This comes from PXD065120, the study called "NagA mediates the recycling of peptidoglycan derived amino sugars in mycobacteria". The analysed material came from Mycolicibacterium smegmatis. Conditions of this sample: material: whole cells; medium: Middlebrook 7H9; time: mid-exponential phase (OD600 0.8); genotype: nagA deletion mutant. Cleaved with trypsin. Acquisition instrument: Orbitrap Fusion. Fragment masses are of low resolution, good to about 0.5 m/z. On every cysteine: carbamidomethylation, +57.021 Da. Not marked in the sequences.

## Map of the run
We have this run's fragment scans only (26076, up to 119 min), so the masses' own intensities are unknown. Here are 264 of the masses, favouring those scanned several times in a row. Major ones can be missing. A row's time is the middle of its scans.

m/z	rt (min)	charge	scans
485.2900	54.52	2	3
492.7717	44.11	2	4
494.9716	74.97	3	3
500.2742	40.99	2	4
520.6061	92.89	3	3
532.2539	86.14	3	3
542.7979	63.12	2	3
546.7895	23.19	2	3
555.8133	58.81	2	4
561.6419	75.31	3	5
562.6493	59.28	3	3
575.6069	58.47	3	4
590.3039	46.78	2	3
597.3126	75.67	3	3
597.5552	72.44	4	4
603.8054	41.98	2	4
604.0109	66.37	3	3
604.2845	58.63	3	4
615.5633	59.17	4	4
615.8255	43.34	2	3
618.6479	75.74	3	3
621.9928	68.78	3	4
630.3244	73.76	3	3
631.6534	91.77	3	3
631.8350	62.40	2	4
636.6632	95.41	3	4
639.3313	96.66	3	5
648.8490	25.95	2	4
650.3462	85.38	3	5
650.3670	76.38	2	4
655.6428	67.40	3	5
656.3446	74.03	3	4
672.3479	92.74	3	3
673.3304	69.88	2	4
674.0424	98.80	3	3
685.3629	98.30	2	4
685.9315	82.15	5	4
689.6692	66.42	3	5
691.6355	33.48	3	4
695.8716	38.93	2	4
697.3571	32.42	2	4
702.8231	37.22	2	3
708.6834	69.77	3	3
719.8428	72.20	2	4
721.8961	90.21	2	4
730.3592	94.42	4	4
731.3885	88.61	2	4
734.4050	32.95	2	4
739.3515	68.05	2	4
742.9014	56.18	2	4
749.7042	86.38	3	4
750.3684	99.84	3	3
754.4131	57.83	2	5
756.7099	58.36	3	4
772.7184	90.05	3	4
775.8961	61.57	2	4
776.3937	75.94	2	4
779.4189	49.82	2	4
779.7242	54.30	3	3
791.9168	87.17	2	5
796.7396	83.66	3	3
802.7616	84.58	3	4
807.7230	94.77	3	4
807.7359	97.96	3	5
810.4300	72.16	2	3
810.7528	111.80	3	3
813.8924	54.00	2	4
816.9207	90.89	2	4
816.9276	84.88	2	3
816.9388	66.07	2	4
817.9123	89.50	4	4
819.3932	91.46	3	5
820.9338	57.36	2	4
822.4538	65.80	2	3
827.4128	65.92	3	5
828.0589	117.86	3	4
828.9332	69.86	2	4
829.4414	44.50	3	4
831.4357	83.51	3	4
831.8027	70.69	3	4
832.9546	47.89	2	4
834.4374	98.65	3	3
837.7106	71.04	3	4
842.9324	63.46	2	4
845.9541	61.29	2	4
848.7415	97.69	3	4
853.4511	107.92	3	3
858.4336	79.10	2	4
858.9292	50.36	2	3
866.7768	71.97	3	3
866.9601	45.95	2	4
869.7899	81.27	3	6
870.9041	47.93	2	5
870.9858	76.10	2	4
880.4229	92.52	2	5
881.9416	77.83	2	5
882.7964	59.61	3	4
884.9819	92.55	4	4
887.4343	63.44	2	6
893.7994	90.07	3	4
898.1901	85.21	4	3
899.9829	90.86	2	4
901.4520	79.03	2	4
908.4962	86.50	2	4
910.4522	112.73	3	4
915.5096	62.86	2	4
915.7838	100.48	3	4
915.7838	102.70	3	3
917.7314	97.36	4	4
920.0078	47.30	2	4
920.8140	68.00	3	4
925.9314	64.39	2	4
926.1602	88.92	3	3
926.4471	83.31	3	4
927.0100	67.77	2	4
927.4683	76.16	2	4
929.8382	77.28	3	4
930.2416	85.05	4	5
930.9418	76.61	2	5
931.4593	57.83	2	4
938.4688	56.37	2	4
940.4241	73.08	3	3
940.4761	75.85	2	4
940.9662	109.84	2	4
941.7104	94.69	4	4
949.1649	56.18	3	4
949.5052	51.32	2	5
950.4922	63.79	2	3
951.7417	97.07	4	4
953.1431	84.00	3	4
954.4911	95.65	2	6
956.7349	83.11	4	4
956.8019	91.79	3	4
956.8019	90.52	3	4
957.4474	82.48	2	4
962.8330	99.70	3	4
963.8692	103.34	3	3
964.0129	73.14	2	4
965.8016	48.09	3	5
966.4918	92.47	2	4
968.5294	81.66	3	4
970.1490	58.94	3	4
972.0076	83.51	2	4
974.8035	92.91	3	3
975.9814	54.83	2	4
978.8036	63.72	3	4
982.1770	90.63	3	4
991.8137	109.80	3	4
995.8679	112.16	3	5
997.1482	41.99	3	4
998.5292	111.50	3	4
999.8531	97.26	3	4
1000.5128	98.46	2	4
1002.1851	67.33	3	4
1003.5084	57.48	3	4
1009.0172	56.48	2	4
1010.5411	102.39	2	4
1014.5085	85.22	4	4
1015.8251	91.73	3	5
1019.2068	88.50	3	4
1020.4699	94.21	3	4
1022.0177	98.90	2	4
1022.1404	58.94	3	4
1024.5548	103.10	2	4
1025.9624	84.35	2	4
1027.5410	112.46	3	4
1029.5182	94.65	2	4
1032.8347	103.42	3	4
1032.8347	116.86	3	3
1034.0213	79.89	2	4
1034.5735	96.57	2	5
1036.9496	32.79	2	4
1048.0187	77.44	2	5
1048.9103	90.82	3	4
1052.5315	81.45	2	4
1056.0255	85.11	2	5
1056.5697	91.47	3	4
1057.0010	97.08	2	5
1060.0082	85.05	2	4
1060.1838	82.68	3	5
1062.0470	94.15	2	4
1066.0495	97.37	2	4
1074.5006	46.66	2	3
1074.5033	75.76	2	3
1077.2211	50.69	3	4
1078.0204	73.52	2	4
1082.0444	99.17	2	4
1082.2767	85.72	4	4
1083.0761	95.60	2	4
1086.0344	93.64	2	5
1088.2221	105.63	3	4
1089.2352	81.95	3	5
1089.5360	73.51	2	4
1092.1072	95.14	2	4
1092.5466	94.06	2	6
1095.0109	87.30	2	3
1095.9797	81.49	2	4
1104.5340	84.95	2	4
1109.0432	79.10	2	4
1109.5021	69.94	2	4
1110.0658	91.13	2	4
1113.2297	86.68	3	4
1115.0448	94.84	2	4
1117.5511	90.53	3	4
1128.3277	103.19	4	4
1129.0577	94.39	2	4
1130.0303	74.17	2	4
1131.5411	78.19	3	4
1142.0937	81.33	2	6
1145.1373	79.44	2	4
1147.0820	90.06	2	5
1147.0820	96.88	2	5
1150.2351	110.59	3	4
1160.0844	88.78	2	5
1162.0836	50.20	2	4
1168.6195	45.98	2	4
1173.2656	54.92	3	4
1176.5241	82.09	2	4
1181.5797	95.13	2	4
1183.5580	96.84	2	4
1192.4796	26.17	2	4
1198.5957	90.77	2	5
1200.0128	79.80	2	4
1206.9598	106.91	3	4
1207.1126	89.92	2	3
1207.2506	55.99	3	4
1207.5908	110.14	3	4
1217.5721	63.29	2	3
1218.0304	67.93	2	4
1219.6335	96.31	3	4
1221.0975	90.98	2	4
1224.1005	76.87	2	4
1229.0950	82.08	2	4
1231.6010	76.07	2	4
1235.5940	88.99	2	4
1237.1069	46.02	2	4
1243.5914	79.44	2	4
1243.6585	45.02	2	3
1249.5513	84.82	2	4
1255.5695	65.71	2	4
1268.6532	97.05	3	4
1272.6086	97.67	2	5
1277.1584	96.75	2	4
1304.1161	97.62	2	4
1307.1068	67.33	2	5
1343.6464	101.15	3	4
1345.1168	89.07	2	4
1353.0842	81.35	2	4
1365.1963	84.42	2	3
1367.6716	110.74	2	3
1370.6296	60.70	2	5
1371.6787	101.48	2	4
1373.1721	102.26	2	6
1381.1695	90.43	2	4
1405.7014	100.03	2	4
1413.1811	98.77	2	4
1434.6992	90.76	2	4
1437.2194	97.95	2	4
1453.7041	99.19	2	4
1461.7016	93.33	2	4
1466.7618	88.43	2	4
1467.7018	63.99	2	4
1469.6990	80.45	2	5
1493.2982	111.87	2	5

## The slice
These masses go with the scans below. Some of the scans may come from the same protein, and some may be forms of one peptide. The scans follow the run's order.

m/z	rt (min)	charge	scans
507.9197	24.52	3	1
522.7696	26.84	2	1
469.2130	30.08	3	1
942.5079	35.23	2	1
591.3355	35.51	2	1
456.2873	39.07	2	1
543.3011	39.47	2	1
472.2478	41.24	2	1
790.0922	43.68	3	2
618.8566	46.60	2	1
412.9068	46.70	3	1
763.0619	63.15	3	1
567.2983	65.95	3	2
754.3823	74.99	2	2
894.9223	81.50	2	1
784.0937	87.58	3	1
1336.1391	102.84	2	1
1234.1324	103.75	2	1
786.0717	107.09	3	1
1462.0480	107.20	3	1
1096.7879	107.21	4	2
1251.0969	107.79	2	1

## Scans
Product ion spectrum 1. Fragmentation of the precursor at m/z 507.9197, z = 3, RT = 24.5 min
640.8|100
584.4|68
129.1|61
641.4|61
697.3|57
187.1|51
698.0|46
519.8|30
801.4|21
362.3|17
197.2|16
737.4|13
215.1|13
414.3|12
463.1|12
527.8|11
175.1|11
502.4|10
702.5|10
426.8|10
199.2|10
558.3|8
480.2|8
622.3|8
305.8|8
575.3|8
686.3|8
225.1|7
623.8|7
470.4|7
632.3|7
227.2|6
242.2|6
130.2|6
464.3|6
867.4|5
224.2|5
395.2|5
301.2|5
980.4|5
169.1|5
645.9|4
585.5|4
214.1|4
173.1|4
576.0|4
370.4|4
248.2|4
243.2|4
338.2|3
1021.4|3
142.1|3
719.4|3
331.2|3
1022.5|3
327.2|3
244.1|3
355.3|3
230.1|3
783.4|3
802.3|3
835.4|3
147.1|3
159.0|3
Fragment annotation: y1+ 175.1; y2+ 331.2; y9++ 576.0; y10++ 640.8; y11++ 697.3; b2-H2O+ 225.1; a2+ 215.1; immonium W 159.0
Sequences that fit:
* ELEVGGEYQWRR (highly likely, 90%)

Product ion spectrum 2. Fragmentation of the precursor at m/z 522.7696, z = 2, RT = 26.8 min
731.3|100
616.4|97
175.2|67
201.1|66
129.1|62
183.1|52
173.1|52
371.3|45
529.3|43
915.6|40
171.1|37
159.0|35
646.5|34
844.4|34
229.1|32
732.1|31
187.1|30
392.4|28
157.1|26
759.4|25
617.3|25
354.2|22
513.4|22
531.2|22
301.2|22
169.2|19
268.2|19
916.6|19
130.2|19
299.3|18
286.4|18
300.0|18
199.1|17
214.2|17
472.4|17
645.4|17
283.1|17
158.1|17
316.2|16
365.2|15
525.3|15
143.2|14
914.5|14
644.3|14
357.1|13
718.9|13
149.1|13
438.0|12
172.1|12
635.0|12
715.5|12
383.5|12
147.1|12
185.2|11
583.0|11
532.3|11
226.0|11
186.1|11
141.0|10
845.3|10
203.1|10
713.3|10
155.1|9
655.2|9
Fragment annotation: y1+ 175.2; y3+ 371.3; y4+ 472.4; y5+ 529.3; y6+ 616.4; y7+ 731.3; y8+ 844.4; y9+ 915.6; b2+ 201.1; y1-H2O+ 157.1; y3-NH3+ 354.2; b2-H2O+ 183.1; a2+ 173.1; y6+ 13C 617.3; y7+ 13C 732.1; y8+ 13C 845.3; y9+ 13C 916.6
Sequences that fit:
* EALDSGTPVR (almost certain, 99%)

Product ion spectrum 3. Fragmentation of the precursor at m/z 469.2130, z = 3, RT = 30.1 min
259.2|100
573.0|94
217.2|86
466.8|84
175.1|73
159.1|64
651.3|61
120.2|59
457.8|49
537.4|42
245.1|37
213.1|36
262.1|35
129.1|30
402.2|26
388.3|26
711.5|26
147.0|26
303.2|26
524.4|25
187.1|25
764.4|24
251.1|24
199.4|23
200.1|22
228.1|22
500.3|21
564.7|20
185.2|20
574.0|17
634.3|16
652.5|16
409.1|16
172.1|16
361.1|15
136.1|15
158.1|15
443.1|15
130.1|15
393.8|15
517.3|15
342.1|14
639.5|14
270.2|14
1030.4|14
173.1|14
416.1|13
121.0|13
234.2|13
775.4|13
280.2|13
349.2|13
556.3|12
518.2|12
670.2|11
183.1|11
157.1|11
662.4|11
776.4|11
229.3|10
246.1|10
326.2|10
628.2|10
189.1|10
Fragment annotation: y1+ 175.1; y3+ 517.3; y3++ 259.2; y6++ 402.2; y7++ 466.8; y8++ 524.4; y9++ 573.0; b2+ 262.1; y1-H2O+ 157.1; y1-NH3+ 158.1; y3-NH3+ 500.3; b2-NH3+ 245.1; b3-NH3+ 342.1; a2+ 234.2; immonium F 120.2; immonium W 159.1
Sequences that fit:
* FNPDENGDWRR (almost certain, 99%)

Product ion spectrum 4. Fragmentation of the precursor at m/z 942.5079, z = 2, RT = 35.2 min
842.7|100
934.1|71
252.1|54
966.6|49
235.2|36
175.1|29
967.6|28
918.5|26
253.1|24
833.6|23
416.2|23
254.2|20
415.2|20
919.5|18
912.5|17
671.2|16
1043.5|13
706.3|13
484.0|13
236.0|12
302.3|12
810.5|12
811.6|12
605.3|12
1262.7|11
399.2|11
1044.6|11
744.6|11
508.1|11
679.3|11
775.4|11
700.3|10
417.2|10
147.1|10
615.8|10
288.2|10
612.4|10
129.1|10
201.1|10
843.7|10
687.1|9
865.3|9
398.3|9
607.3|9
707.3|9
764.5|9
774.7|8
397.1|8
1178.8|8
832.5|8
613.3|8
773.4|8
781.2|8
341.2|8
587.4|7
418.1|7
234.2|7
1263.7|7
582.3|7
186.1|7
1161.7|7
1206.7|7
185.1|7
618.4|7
Fragment annotation: y1+ 175.1; y6+ 612.4; y9+ 966.6; y9++ 484.0; y11+ 1178.8; y14++ 744.6; y16++ 842.7; b2+ 201.1; b4+ 397.1; b6+ 605.3; b7+ 706.3; b9+ 918.5; y11-NH3+ 1161.7; y12-NH3+ 1262.7; b6-H2O+ 587.4; a8+ 775.4; b9+ 13C 919.5; y9+ 13C 967.6; y12-NH3+ 13C 1263.7
Sequences that fit:
* AEPVAHTPDPTRPLAGVR (highly likely, 90%)

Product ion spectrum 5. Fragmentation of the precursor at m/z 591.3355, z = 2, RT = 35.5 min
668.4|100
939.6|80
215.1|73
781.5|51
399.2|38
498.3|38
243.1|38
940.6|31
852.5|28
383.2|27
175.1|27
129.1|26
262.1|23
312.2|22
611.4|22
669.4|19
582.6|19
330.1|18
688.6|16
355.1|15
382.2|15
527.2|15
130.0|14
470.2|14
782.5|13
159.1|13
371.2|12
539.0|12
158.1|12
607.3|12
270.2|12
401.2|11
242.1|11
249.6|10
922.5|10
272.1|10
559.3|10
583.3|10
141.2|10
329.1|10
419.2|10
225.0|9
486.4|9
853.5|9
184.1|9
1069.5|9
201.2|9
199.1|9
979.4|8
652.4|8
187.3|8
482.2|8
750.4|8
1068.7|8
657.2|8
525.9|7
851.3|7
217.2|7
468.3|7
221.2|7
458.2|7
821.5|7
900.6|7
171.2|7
Fragment annotation: y1+ 175.1; y2+ 262.1; y3+ 399.2; y4+ 498.3; y5+ 611.4; y6+ 668.4; y7+ 781.5; y8+ 852.5; y9+ 939.6; y10+ 1068.7; b2+ 243.1; b3+ 330.1; b4+ 401.2; y1-NH3+ 158.1; y9-NH3+ 922.5; y10-H2O++ 525.9; b2-H2O+ 225.0; b3-H2O+ 312.2; b4-H2O+ 383.2; a2+ 215.1; y3-NH3+ or y7-H2O++ 382.2; parent-H2O++ 582.6; y6+ 13C 669.4; y7+ 13C 782.5; y8+ 13C 853.5; y9+ 13C 940.6
Sequences that fit:
* LESALGIVHSR (almost certain, 99%)

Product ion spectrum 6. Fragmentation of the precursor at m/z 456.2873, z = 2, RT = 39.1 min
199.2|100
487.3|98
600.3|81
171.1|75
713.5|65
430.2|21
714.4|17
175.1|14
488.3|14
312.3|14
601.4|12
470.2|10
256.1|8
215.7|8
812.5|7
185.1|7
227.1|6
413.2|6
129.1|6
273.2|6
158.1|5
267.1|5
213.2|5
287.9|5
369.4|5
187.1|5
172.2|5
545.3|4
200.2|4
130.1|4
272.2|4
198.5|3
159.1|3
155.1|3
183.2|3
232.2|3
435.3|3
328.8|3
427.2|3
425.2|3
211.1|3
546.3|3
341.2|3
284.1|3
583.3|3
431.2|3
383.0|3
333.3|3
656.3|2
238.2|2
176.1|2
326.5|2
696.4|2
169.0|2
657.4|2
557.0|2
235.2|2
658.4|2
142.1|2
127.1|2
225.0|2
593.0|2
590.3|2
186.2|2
Fragment annotation: y1+ 175.1; y2+ 232.2; y3+ 333.3; y4+ 430.2; y5+ 487.3; y6+ 600.3; y7+ 713.5; y8+ 812.5; b2+ 199.2; b3+ 312.3; b4+ 425.2; y1-NH3+ 158.1; y4-NH3+ 413.2; y5-NH3+ 470.2; y6-NH3+ 583.3; y7-NH3+ 696.4; a2+ 171.1; y4+ 13C 431.2; y5+ 13C 488.3; y6+ 13C 601.4; y7+ 13C 714.4
Sequences that fit:
* VVILGPTGR (almost certain, 99%)

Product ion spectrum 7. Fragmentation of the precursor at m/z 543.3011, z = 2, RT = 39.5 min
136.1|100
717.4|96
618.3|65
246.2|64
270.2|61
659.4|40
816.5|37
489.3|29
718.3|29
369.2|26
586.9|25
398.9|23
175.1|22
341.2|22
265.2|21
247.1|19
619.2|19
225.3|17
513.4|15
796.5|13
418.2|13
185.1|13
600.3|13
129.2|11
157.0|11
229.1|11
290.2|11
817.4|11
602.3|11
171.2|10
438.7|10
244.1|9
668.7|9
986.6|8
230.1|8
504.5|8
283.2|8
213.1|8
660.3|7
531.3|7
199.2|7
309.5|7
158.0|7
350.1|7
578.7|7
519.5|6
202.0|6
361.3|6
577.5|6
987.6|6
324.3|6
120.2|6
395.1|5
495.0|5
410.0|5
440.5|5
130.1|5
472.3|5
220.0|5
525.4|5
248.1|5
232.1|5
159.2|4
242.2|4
Fragment annotation: y1+ 175.1; y2+ 246.2; y3+ 361.3; y4+ 418.2; y5+ 489.3; y6+ 618.3; y7+ 717.4; y8+ 816.5; y10+ 986.6; b2+ 157.0; b3+ 270.2; b4+ 369.2; y2-NH3+ 229.1; y6-H2O+ 600.3; a2+ 129.2; a3+ 242.2; a4+ 341.2; y6+ 13C 619.2; y7+ 13C 718.3; y8+ 13C 817.4; y10+ 13C 987.6
Sequences that fit:
* VGLVVEAGDAR (almost certain, 99%)

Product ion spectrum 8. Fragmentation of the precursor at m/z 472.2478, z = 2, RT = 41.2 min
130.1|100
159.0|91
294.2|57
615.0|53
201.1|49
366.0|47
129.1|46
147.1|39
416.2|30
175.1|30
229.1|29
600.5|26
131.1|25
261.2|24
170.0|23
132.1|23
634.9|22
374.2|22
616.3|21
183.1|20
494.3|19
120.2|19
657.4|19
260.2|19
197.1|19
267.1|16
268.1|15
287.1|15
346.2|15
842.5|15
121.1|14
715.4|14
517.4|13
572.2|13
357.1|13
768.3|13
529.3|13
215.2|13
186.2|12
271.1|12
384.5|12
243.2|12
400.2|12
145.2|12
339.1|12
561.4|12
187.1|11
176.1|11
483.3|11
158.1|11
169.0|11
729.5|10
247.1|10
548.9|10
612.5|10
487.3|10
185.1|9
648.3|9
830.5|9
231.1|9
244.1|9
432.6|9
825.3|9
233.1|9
Fragment annotation: y1+ 147.1; y2+ 294.2; y4+ 494.3; y5+ 657.4; y7+ 842.5; b2+ 159.0; b3+ 287.1; y1-H2O+ 129.1; y1-NH3+ 130.1; immonium F 120.2
Sequences that fit:
* TGQYSIFK (almost certain, 99%)

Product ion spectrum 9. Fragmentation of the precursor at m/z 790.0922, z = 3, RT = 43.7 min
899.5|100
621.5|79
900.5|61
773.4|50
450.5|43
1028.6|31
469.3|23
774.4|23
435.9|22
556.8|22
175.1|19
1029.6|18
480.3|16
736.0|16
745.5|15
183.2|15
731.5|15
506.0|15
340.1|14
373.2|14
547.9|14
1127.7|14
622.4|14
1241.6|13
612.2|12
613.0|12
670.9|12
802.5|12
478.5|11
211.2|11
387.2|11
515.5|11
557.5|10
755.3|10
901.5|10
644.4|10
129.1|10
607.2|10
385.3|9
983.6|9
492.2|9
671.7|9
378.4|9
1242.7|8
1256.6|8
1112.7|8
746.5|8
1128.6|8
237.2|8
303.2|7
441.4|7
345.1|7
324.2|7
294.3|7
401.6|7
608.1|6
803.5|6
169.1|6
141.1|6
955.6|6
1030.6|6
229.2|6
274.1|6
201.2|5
Fragment annotation: y1+ 175.1; y2+ 303.2; y4+ 515.5; y5+ 644.4; y6+ 731.5; y7+ 802.5; y8+ 899.5; y8++ 450.5; y9+ 1028.6; y10+ 1127.7; y11+ 1256.6; b3+ 324.2; b4+ 480.3; b7+ 773.4; b7++ 387.2; b8++ 435.9; b9+ 983.6; b9++ 492.2; b10+ 1112.7; b10++ 556.8; b11+ 1241.6; b11++ 621.5; b12++ 670.9; y3-NH3+ 385.3; b2-H2O+ 169.1; b7-H2O+ 755.3; b10-H2O++ 547.9; a7+ 745.5; a9+ 955.6; b7+ 13C 774.4; y7+ 13C 803.5; y8+ 13C 900.5; y9+ 13C 1029.6; y10+ 13C 1128.6; b11+ 13C 1242.7
Sequences that fit:
* EGHRPPVPIEEVEPASEIVKR (almost certain, 99%)

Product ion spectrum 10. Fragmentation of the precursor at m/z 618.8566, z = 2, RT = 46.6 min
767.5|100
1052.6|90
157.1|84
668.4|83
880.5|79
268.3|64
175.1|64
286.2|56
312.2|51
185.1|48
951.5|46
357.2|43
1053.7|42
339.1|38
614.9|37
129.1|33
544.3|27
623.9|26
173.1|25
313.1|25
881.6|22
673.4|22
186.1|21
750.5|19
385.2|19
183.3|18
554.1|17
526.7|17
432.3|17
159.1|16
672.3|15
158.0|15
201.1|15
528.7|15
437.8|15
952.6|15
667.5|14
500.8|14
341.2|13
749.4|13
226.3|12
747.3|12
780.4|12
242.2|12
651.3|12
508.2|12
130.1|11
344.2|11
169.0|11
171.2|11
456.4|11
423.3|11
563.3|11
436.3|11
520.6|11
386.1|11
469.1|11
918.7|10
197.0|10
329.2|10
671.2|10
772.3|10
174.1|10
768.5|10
Fragment annotation: y1+ 175.1; y2+ 312.2; y5+ 668.4; y6+ 767.5; y7+ 880.5; y8+ 951.5; y9+ 1052.6; b2+ 185.1; b3+ 286.2; b4+ 357.2; y3-H2O+ 423.3; y5-NH3+ 651.3; y6-H2O+ 749.4; b3-H2O+ 268.3; b4-H2O+ 339.1; a4+ 329.2; a2+ or y1-H2O+ 157.1; y6+ 13C 768.5; y7+ 13C 881.6; y8+ 13C 952.6; y9+ 13C 1053.7
Sequences that fit:
* AITALVNLEHR (almost certain, 99%)

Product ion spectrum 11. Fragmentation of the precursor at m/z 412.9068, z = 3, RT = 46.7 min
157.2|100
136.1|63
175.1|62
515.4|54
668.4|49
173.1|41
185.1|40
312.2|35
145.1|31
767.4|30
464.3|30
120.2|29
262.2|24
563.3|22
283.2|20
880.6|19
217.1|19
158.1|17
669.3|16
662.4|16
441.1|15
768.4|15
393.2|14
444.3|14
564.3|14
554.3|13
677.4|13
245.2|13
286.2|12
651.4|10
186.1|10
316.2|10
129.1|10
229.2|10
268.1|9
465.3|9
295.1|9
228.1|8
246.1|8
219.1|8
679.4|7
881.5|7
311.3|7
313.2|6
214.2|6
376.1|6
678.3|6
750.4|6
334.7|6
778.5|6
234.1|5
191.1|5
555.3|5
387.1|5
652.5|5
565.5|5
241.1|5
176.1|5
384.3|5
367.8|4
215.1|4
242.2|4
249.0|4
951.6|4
The same neutral mass as scan 10, at another charge and at about the same time. Recurring here: scan 10's b2+, b3+, y1+, y2+, y5+, y6+, y7+ and y8+.
Fragment annotation: y1+ 175.1; y2+ 312.2; y3+ 441.1; y4+ 554.3; y5+ 668.4; y5++ 334.7; y6+ 767.4; y6++ 384.3; y7+ 880.6; y8+ 951.6; b2+ 185.1; b3+ 286.2; y2-NH3+ 295.1; y6-NH3+ 750.4; b3-H2O+ 268.1; b8-H2O+ 778.5; a2+ 157.2; y4+ 13C 555.3; y5+ 13C 669.3; y6+ 13C 768.4; y7+ 13C 881.5
Sequences that fit:
* AITALVNLEHR (almost certain, 99%)

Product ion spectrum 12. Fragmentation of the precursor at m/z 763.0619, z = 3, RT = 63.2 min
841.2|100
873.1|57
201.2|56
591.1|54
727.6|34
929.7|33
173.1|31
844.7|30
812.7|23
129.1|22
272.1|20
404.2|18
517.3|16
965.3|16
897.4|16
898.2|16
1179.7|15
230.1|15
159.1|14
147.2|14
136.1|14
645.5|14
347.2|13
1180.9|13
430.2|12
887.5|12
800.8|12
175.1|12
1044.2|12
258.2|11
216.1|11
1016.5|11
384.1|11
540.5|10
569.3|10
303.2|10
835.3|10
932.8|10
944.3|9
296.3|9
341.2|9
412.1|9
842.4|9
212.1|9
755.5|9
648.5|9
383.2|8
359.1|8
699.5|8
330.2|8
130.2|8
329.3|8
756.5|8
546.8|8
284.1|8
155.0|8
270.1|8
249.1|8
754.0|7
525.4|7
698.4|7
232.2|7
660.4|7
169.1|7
Fragment annotation: y1+ 175.1; y2+ 272.1; y6+ 699.5; y10++ 540.5; y11++ 591.1; y12++ 648.5; y14++ 727.6; y15++ 800.8; y16++ 844.7; y17++ 873.1; y18++ 929.7; y19++ 965.3; b2+ 159.1; b3+ 230.1; b4+ 359.1; b5+ 430.2; y5-NH3+ 569.3; b3-H2O+ 212.1; b4-H2O+ 341.2; b5-H2O+ 412.1; b6-H2O+ 525.4
Sequences that fit:
* TGAEALGSM(+15.99)GTDTPIAVLSARPR (almost certain, 99%)

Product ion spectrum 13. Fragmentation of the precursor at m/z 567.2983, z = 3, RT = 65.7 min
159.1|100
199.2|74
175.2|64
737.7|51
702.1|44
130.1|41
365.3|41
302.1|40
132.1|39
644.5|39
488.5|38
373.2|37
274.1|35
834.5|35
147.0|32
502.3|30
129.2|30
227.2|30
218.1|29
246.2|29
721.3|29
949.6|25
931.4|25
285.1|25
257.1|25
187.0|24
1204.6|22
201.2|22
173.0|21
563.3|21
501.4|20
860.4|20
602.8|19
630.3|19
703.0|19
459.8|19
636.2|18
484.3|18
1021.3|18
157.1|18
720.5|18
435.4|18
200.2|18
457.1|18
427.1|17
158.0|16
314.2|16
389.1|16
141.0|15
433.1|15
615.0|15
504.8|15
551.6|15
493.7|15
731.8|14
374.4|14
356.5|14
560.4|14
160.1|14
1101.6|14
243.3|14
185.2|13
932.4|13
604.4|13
Fragment annotation: y1+ 147.0; y2+ 218.1; y3+ 365.3; y4+ 502.3; y5+ 630.3; y8++ 493.7; y9+ 1101.6; y9++ 551.6; y10++ 644.5; y11++ 702.1; y12++ 737.7; b2+ 227.2; y1-NH3+ 130.1; a2+ 199.2; immonium W 159.1
Sequences that fit:
* ILADWDNELKHFAK (almost certain, 99%)

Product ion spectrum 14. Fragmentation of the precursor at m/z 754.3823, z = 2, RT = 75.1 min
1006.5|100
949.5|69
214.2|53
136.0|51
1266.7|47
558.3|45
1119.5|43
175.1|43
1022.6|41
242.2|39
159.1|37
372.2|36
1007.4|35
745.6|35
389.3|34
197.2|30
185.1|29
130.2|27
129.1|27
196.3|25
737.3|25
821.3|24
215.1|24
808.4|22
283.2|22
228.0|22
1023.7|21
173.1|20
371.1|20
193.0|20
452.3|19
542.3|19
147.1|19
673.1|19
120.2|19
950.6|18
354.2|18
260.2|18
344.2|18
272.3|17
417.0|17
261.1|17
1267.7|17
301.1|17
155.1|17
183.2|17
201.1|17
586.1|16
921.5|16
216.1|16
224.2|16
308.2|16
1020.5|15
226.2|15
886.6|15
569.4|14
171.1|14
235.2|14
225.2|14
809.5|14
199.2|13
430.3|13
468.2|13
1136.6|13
Fragment annotation: y1+ 175.1; y7+ 821.3; y9+ 949.5; y10+ 1006.5; y11+ 1119.5; y12+ 1266.7; b2+ 242.2; b3+ 389.3; b2-H2O+ 224.2; b3-NH3+ 372.2; b5-NH3+ 542.3; a2+ 214.2; parent-H2O++ 745.6; immonium F 120.2; y9+ 13C 950.6; y10+ 13C 1007.4; y12+ 13C 1267.7
Sequences that fit:
* QLFLGGASGMELER (almost certain, 99%)

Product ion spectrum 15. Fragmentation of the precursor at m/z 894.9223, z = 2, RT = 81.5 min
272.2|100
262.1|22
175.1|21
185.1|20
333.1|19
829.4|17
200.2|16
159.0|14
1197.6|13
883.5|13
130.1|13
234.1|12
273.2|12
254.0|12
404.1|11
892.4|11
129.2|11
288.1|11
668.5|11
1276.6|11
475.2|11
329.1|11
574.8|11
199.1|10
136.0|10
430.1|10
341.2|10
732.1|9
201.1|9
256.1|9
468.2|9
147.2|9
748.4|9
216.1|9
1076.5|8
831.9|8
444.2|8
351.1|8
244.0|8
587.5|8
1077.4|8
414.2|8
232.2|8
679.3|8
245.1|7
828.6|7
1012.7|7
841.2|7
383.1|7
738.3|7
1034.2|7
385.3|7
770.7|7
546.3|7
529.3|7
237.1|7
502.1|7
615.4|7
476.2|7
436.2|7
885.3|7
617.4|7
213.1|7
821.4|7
Fragment annotation: y1+ 175.1; y2+ 272.2; y7+ 883.5; y11+ 1197.6; b2+ 262.1; b3+ 333.1; b4+ 404.1; b7+ 679.3; b2-H2O+ 244.0; b5-NH3+ 444.2; a2+ 234.1; immonium Y 136.0
Sequences that fit:
* NFAAGMSGGIAYVYDPR (almost certain, 99%)

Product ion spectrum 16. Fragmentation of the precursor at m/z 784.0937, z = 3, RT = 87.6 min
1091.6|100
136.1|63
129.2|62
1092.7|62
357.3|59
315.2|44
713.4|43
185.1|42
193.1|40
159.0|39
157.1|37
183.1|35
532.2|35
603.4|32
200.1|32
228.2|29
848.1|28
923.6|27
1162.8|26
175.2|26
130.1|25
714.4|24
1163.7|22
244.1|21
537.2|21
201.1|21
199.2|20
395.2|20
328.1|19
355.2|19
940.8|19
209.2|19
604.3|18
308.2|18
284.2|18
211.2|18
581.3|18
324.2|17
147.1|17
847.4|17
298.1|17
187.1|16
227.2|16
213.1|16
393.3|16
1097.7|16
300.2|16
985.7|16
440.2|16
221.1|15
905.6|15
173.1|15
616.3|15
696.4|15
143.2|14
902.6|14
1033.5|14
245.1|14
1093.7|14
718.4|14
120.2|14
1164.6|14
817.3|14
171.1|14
Fragment annotation: y1+ 175.2; y6+ 616.3; y7+ 713.4; y7++ 357.3; y9+ 923.6; y11+ 1091.6; y12+ 1162.8; y18++ 940.8; y21++ 1097.7; b2+ 157.1; b3+ 228.2; y7-NH3+ 696.4; y9-H2O+ 905.6; a2+ 129.2; a3+ 200.1; immonium W 159.0; y11+ 13C 1092.7; y12+ 13C 1163.7
Sequences that fit:
* GVAQDWPILAHAPAPLPPTVGSR (almost certain, 99%)

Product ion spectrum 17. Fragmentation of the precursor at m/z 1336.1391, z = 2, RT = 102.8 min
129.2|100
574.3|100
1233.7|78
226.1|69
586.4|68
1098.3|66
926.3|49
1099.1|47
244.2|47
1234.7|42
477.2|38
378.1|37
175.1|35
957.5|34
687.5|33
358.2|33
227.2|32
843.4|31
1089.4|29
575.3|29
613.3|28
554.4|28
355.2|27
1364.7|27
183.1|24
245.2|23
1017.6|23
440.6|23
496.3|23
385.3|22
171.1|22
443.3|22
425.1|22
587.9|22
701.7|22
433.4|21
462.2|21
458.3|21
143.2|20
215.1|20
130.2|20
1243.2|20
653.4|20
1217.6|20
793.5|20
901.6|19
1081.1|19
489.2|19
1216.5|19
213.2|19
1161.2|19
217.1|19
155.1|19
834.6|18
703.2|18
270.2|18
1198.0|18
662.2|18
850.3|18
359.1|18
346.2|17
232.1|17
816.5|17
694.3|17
Fragment annotation: y1+ 175.1; y4+ 477.2; y5+ 574.3; y6+ 687.5; y16++ 843.4; b2+ 171.1; b3+ 270.2; b4+ 385.3; y7-H2O+ 816.5; a2+ 143.2; y7+ or y16-H2O++ 834.6; y5+ 13C 575.3
Sequences that fit:
* AVVDFDLPEPGSYATGM(+15.99)AFLPQSSR (highly likely, 90%)

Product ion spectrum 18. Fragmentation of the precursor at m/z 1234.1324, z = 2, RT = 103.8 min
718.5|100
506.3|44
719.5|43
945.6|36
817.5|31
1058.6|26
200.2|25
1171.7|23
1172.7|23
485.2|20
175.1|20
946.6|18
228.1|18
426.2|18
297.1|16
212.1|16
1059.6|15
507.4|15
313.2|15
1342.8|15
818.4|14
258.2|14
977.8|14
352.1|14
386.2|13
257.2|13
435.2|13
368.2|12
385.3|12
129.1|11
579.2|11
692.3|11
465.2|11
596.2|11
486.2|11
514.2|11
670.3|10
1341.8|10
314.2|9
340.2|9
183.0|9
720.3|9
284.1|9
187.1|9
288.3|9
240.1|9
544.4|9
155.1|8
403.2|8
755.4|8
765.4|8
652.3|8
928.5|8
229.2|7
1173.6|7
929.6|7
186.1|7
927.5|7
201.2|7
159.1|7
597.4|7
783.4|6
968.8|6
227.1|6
Fragment annotation: y1+ 175.1; y2+ 288.3; y3+ 435.2; y4+ 506.3; y6+ 718.5; y7+ 817.5; y8+ 945.6; y9+ 1058.6; y10+ 1171.7; y12+ 1341.8; y19++ 977.8; b2+ 129.1; b3+ 257.2; b4+ 314.2; b5+ 385.3; b6+ 514.2; y8-H2O+ 927.5; y8-NH3+ 928.5; y19-H2O++ 968.8; b3-NH3+ 240.1; b4-NH3+ 297.1; b5-NH3+ 368.2; y4+ 13C 507.4; y6+ 13C 719.5; y7+ 13C 818.4; y8+ 13C 946.6; y9+ 13C 1059.6
Sequences that fit:
* GAQGAEPNTGDGAGILIQVPDAFLR (almost certain, 99%)

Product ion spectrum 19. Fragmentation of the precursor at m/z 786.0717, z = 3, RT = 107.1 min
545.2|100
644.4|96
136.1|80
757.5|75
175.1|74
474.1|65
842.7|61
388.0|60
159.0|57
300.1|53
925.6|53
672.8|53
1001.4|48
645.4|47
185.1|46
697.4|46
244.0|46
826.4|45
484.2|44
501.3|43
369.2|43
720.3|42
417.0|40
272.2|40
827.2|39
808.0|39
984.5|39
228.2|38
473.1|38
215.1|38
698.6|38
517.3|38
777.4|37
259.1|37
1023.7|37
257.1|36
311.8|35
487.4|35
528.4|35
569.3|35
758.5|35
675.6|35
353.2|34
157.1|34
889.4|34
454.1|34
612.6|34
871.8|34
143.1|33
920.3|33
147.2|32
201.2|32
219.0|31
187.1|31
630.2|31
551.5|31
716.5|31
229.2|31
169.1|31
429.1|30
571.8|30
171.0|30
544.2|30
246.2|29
Fragment annotation: y1+ 175.1; y2+ 246.2; y4+ 474.1; y5+ 545.2; y6+ 644.4; y7+ 757.5; y9+ 984.5; b2+ 257.1; b4+ 517.3; b8+ 1001.4; b10++ 630.2; immonium Y 136.1; y6+ 13C 645.4; y7+ 13C 758.5
Sequences that fit:
* QQIFGYTYEELNLLVAPMAR (almost certain, 99%)

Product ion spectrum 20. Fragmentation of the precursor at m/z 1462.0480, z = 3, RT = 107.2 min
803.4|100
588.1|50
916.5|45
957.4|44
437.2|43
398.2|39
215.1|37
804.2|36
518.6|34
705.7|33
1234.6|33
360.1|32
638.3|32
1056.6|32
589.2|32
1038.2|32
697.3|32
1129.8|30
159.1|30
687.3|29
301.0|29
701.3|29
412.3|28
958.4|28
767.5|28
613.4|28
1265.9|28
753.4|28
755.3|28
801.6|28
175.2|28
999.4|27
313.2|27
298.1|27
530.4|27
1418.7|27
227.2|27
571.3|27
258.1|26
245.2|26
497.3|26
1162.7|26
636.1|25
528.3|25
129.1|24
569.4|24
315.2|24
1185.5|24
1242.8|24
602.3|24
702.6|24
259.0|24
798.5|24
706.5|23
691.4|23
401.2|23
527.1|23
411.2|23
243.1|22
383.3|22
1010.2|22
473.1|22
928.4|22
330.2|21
Fragment annotation: y1+ 175.2; y3+ 437.2; y7+ 803.4; y8+ 916.5; b6+ 701.3; b8+ 928.4; b9+ 999.4; b27+++ 1038.2; immonium W 159.1; y7+ 13C 804.2
Sequences that fit:
* IVDDEEVKAELAAAEPYQEWLEQGLFHLDELPPGDYVR (about even, 60%)

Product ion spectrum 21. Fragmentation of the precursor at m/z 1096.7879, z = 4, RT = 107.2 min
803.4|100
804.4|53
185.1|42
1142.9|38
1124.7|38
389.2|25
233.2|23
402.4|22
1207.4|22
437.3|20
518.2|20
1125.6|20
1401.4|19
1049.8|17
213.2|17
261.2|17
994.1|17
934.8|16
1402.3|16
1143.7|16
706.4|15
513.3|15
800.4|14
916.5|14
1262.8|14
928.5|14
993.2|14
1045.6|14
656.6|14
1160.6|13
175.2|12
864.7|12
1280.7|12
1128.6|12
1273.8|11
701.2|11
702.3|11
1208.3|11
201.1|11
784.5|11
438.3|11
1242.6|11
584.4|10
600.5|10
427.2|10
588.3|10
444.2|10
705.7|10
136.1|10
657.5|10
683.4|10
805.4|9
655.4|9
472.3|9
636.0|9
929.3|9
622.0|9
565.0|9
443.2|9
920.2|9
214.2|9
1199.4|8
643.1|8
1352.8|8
Fragment annotation: y1+ 175.2; y3+ 437.3; y6+ 706.4; y7+ 803.4; y7++ 402.4; y8+ 916.5; y9+ 1045.6; y10+ 1160.6; y11+ 1273.8; y15++ 864.7; y17++ 993.2; y18++ 1049.8; y19++ 1142.9; y20++ 1207.4; y22++ 1352.8; y23++ 1401.4; b2+ 213.2; b4+ 443.2; b6+ 701.2; b7+ 800.4; b8+ 928.5; b10+ 1128.6; b10++ 565.0; a2+ 185.1; immonium Y 136.1; y7+ 13C 804.4
Sequences that fit:
* IVDDEEVKAELAAAEPYQEWLEQGLFHLDELPPGDYVR (almost certain, 99%)

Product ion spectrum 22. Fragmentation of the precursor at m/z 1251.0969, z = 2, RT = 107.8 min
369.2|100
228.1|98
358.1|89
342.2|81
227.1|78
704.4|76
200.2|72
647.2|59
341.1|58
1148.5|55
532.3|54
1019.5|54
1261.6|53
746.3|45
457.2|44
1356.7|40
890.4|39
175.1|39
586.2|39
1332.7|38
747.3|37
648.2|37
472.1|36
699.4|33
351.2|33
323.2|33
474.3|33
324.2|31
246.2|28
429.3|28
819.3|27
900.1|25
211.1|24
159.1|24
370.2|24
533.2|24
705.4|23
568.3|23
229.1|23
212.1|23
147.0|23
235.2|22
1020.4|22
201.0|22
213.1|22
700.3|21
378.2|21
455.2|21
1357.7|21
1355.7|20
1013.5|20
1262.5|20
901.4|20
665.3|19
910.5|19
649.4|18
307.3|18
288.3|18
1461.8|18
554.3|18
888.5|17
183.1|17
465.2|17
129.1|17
Fragment annotation: y1+ 175.1; y2+ 288.3; y3+ 474.3; y5+ 704.4; y6+ 819.3; y7+ 890.4; y8+ 1019.5; y9+ 1148.5; y10+ 1261.6; y11+ 1332.7; y12+ 1461.8; b2+ 228.1; b3+ 342.2; b5+ 568.3; b6+ 699.4; y3-NH3+ 457.2; b2-NH3+ 211.1; b8-NH3+ 910.5; a2+ 200.2; immonium W 159.1; y5+ 13C 705.4; y8+ 13C 1020.4; y10+ 13C 1262.5
Sequences that fit:
* NLNPEMVEIEALEEADTEWLR (almost certain, 99%)

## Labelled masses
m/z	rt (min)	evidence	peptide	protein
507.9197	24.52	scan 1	ELEVGGEYQWRR	Ferredoxin-dependent glutamate synthase 1 (A0R684)
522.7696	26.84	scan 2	EALDSGTPVR	Ferredoxin-dependent glutamate synthase 1 (A0R684)
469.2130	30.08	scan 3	FNPDENGDWRR	Ferredoxin-dependent glutamate synthase 1 (A0R684)
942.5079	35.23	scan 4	AEPVAHTPDPTRPLAGVR	L-carnitine dehydratase/bile acid-inducible protein F (A0QV70)
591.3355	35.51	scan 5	LESALGIVHSR	Ferredoxin-dependent glutamate synthase 1 (A0R684)
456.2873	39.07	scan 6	VVILGPTGR	Ferredoxin-dependent glutamate synthase 1 (A0R684)
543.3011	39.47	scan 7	VGLVVEAGDAR	Ferredoxin-dependent glutamate synthase 1 (A0R684)
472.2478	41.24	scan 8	TGQYSIFK	Ferredoxin-dependent glutamate synthase 1 (A0R684)
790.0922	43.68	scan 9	EGHRPPVPIEEVEPASEIVKR	Ferredoxin-dependent glutamate synthase 1 (A0R684)
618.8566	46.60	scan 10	AITALVNLEHR	Ferredoxin-dependent glutamate synthase 1 (A0R684)
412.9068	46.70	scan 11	AITALVNLEHR	Ferredoxin-dependent glutamate synthase 1 (A0R684)
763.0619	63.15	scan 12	TGAEALGSM(+15.99)GTDTPIAVLSARPR	Ferredoxin-dependent glutamate synthase 1 (A0R684)
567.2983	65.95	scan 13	ILADWDNELKHFAK	Ferredoxin-dependent glutamate synthase 1 (A0R684)
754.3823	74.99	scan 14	QLFLGGASGMELER	Ferredoxin-dependent glutamate synthase 1 (A0R684)
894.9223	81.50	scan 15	NFAAGMSGGIAYVYDPR	Ferredoxin-dependent glutamate synthase 1 (A0R684)
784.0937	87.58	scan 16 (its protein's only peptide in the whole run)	GVAQDWPILAHAPAPLPPTVGSR	Cutinase (I7FG37) (rests on one peptide)
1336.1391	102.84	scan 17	AVVDFDLPEPGSYATGM(+15.99)AFLPQSSR	Ferredoxin-dependent glutamate synthase 1 (A0R684)
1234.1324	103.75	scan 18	GAQGAEPNTGDGAGILIQVPDAFLR	Ferredoxin-dependent glutamate synthase 1 (A0R684)
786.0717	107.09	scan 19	QQIFGYTYEELNLLVAPMAR	Ferredoxin-dependent glutamate synthase 1 (A0R684)
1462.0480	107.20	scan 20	IVDDEEVKAELAAAEPYQEWLEQGLFHLDELPPGDYVR (uncertain)	Ferredoxin-dependent glutamate synthase 1 (A0R684), if the peptide is right
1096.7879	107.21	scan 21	IVDDEEVKAELAAAEPYQEWLEQGLFHLDELPPGDYVR	Ferredoxin-dependent glutamate synthase 1 (A0R684)
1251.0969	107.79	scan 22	NLNPEMVEIEALEEADTEWLR	Ferredoxin-dependent glutamate synthase 1 (A0R684)

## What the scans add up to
- Scans 1, 2, 3, 5, 6, 7, 8, 9, 10, 11, 12, 13, 14, 15, 17, 18, 19, 21 and 22: 18 peptides of Ferredoxin-dependent glutamate synthase 1 (MSMEG_6459, A0R684). These scans cover residues 51-111, 157-170, 231-241, 432-469, 479-521, 678-688, 815-826, 847-854, 878-898, 940-950, 1270-1279, 1424-1449, 1455-1475 and 1493-1506 of its 1542 residues. Scan 20 may belong here too.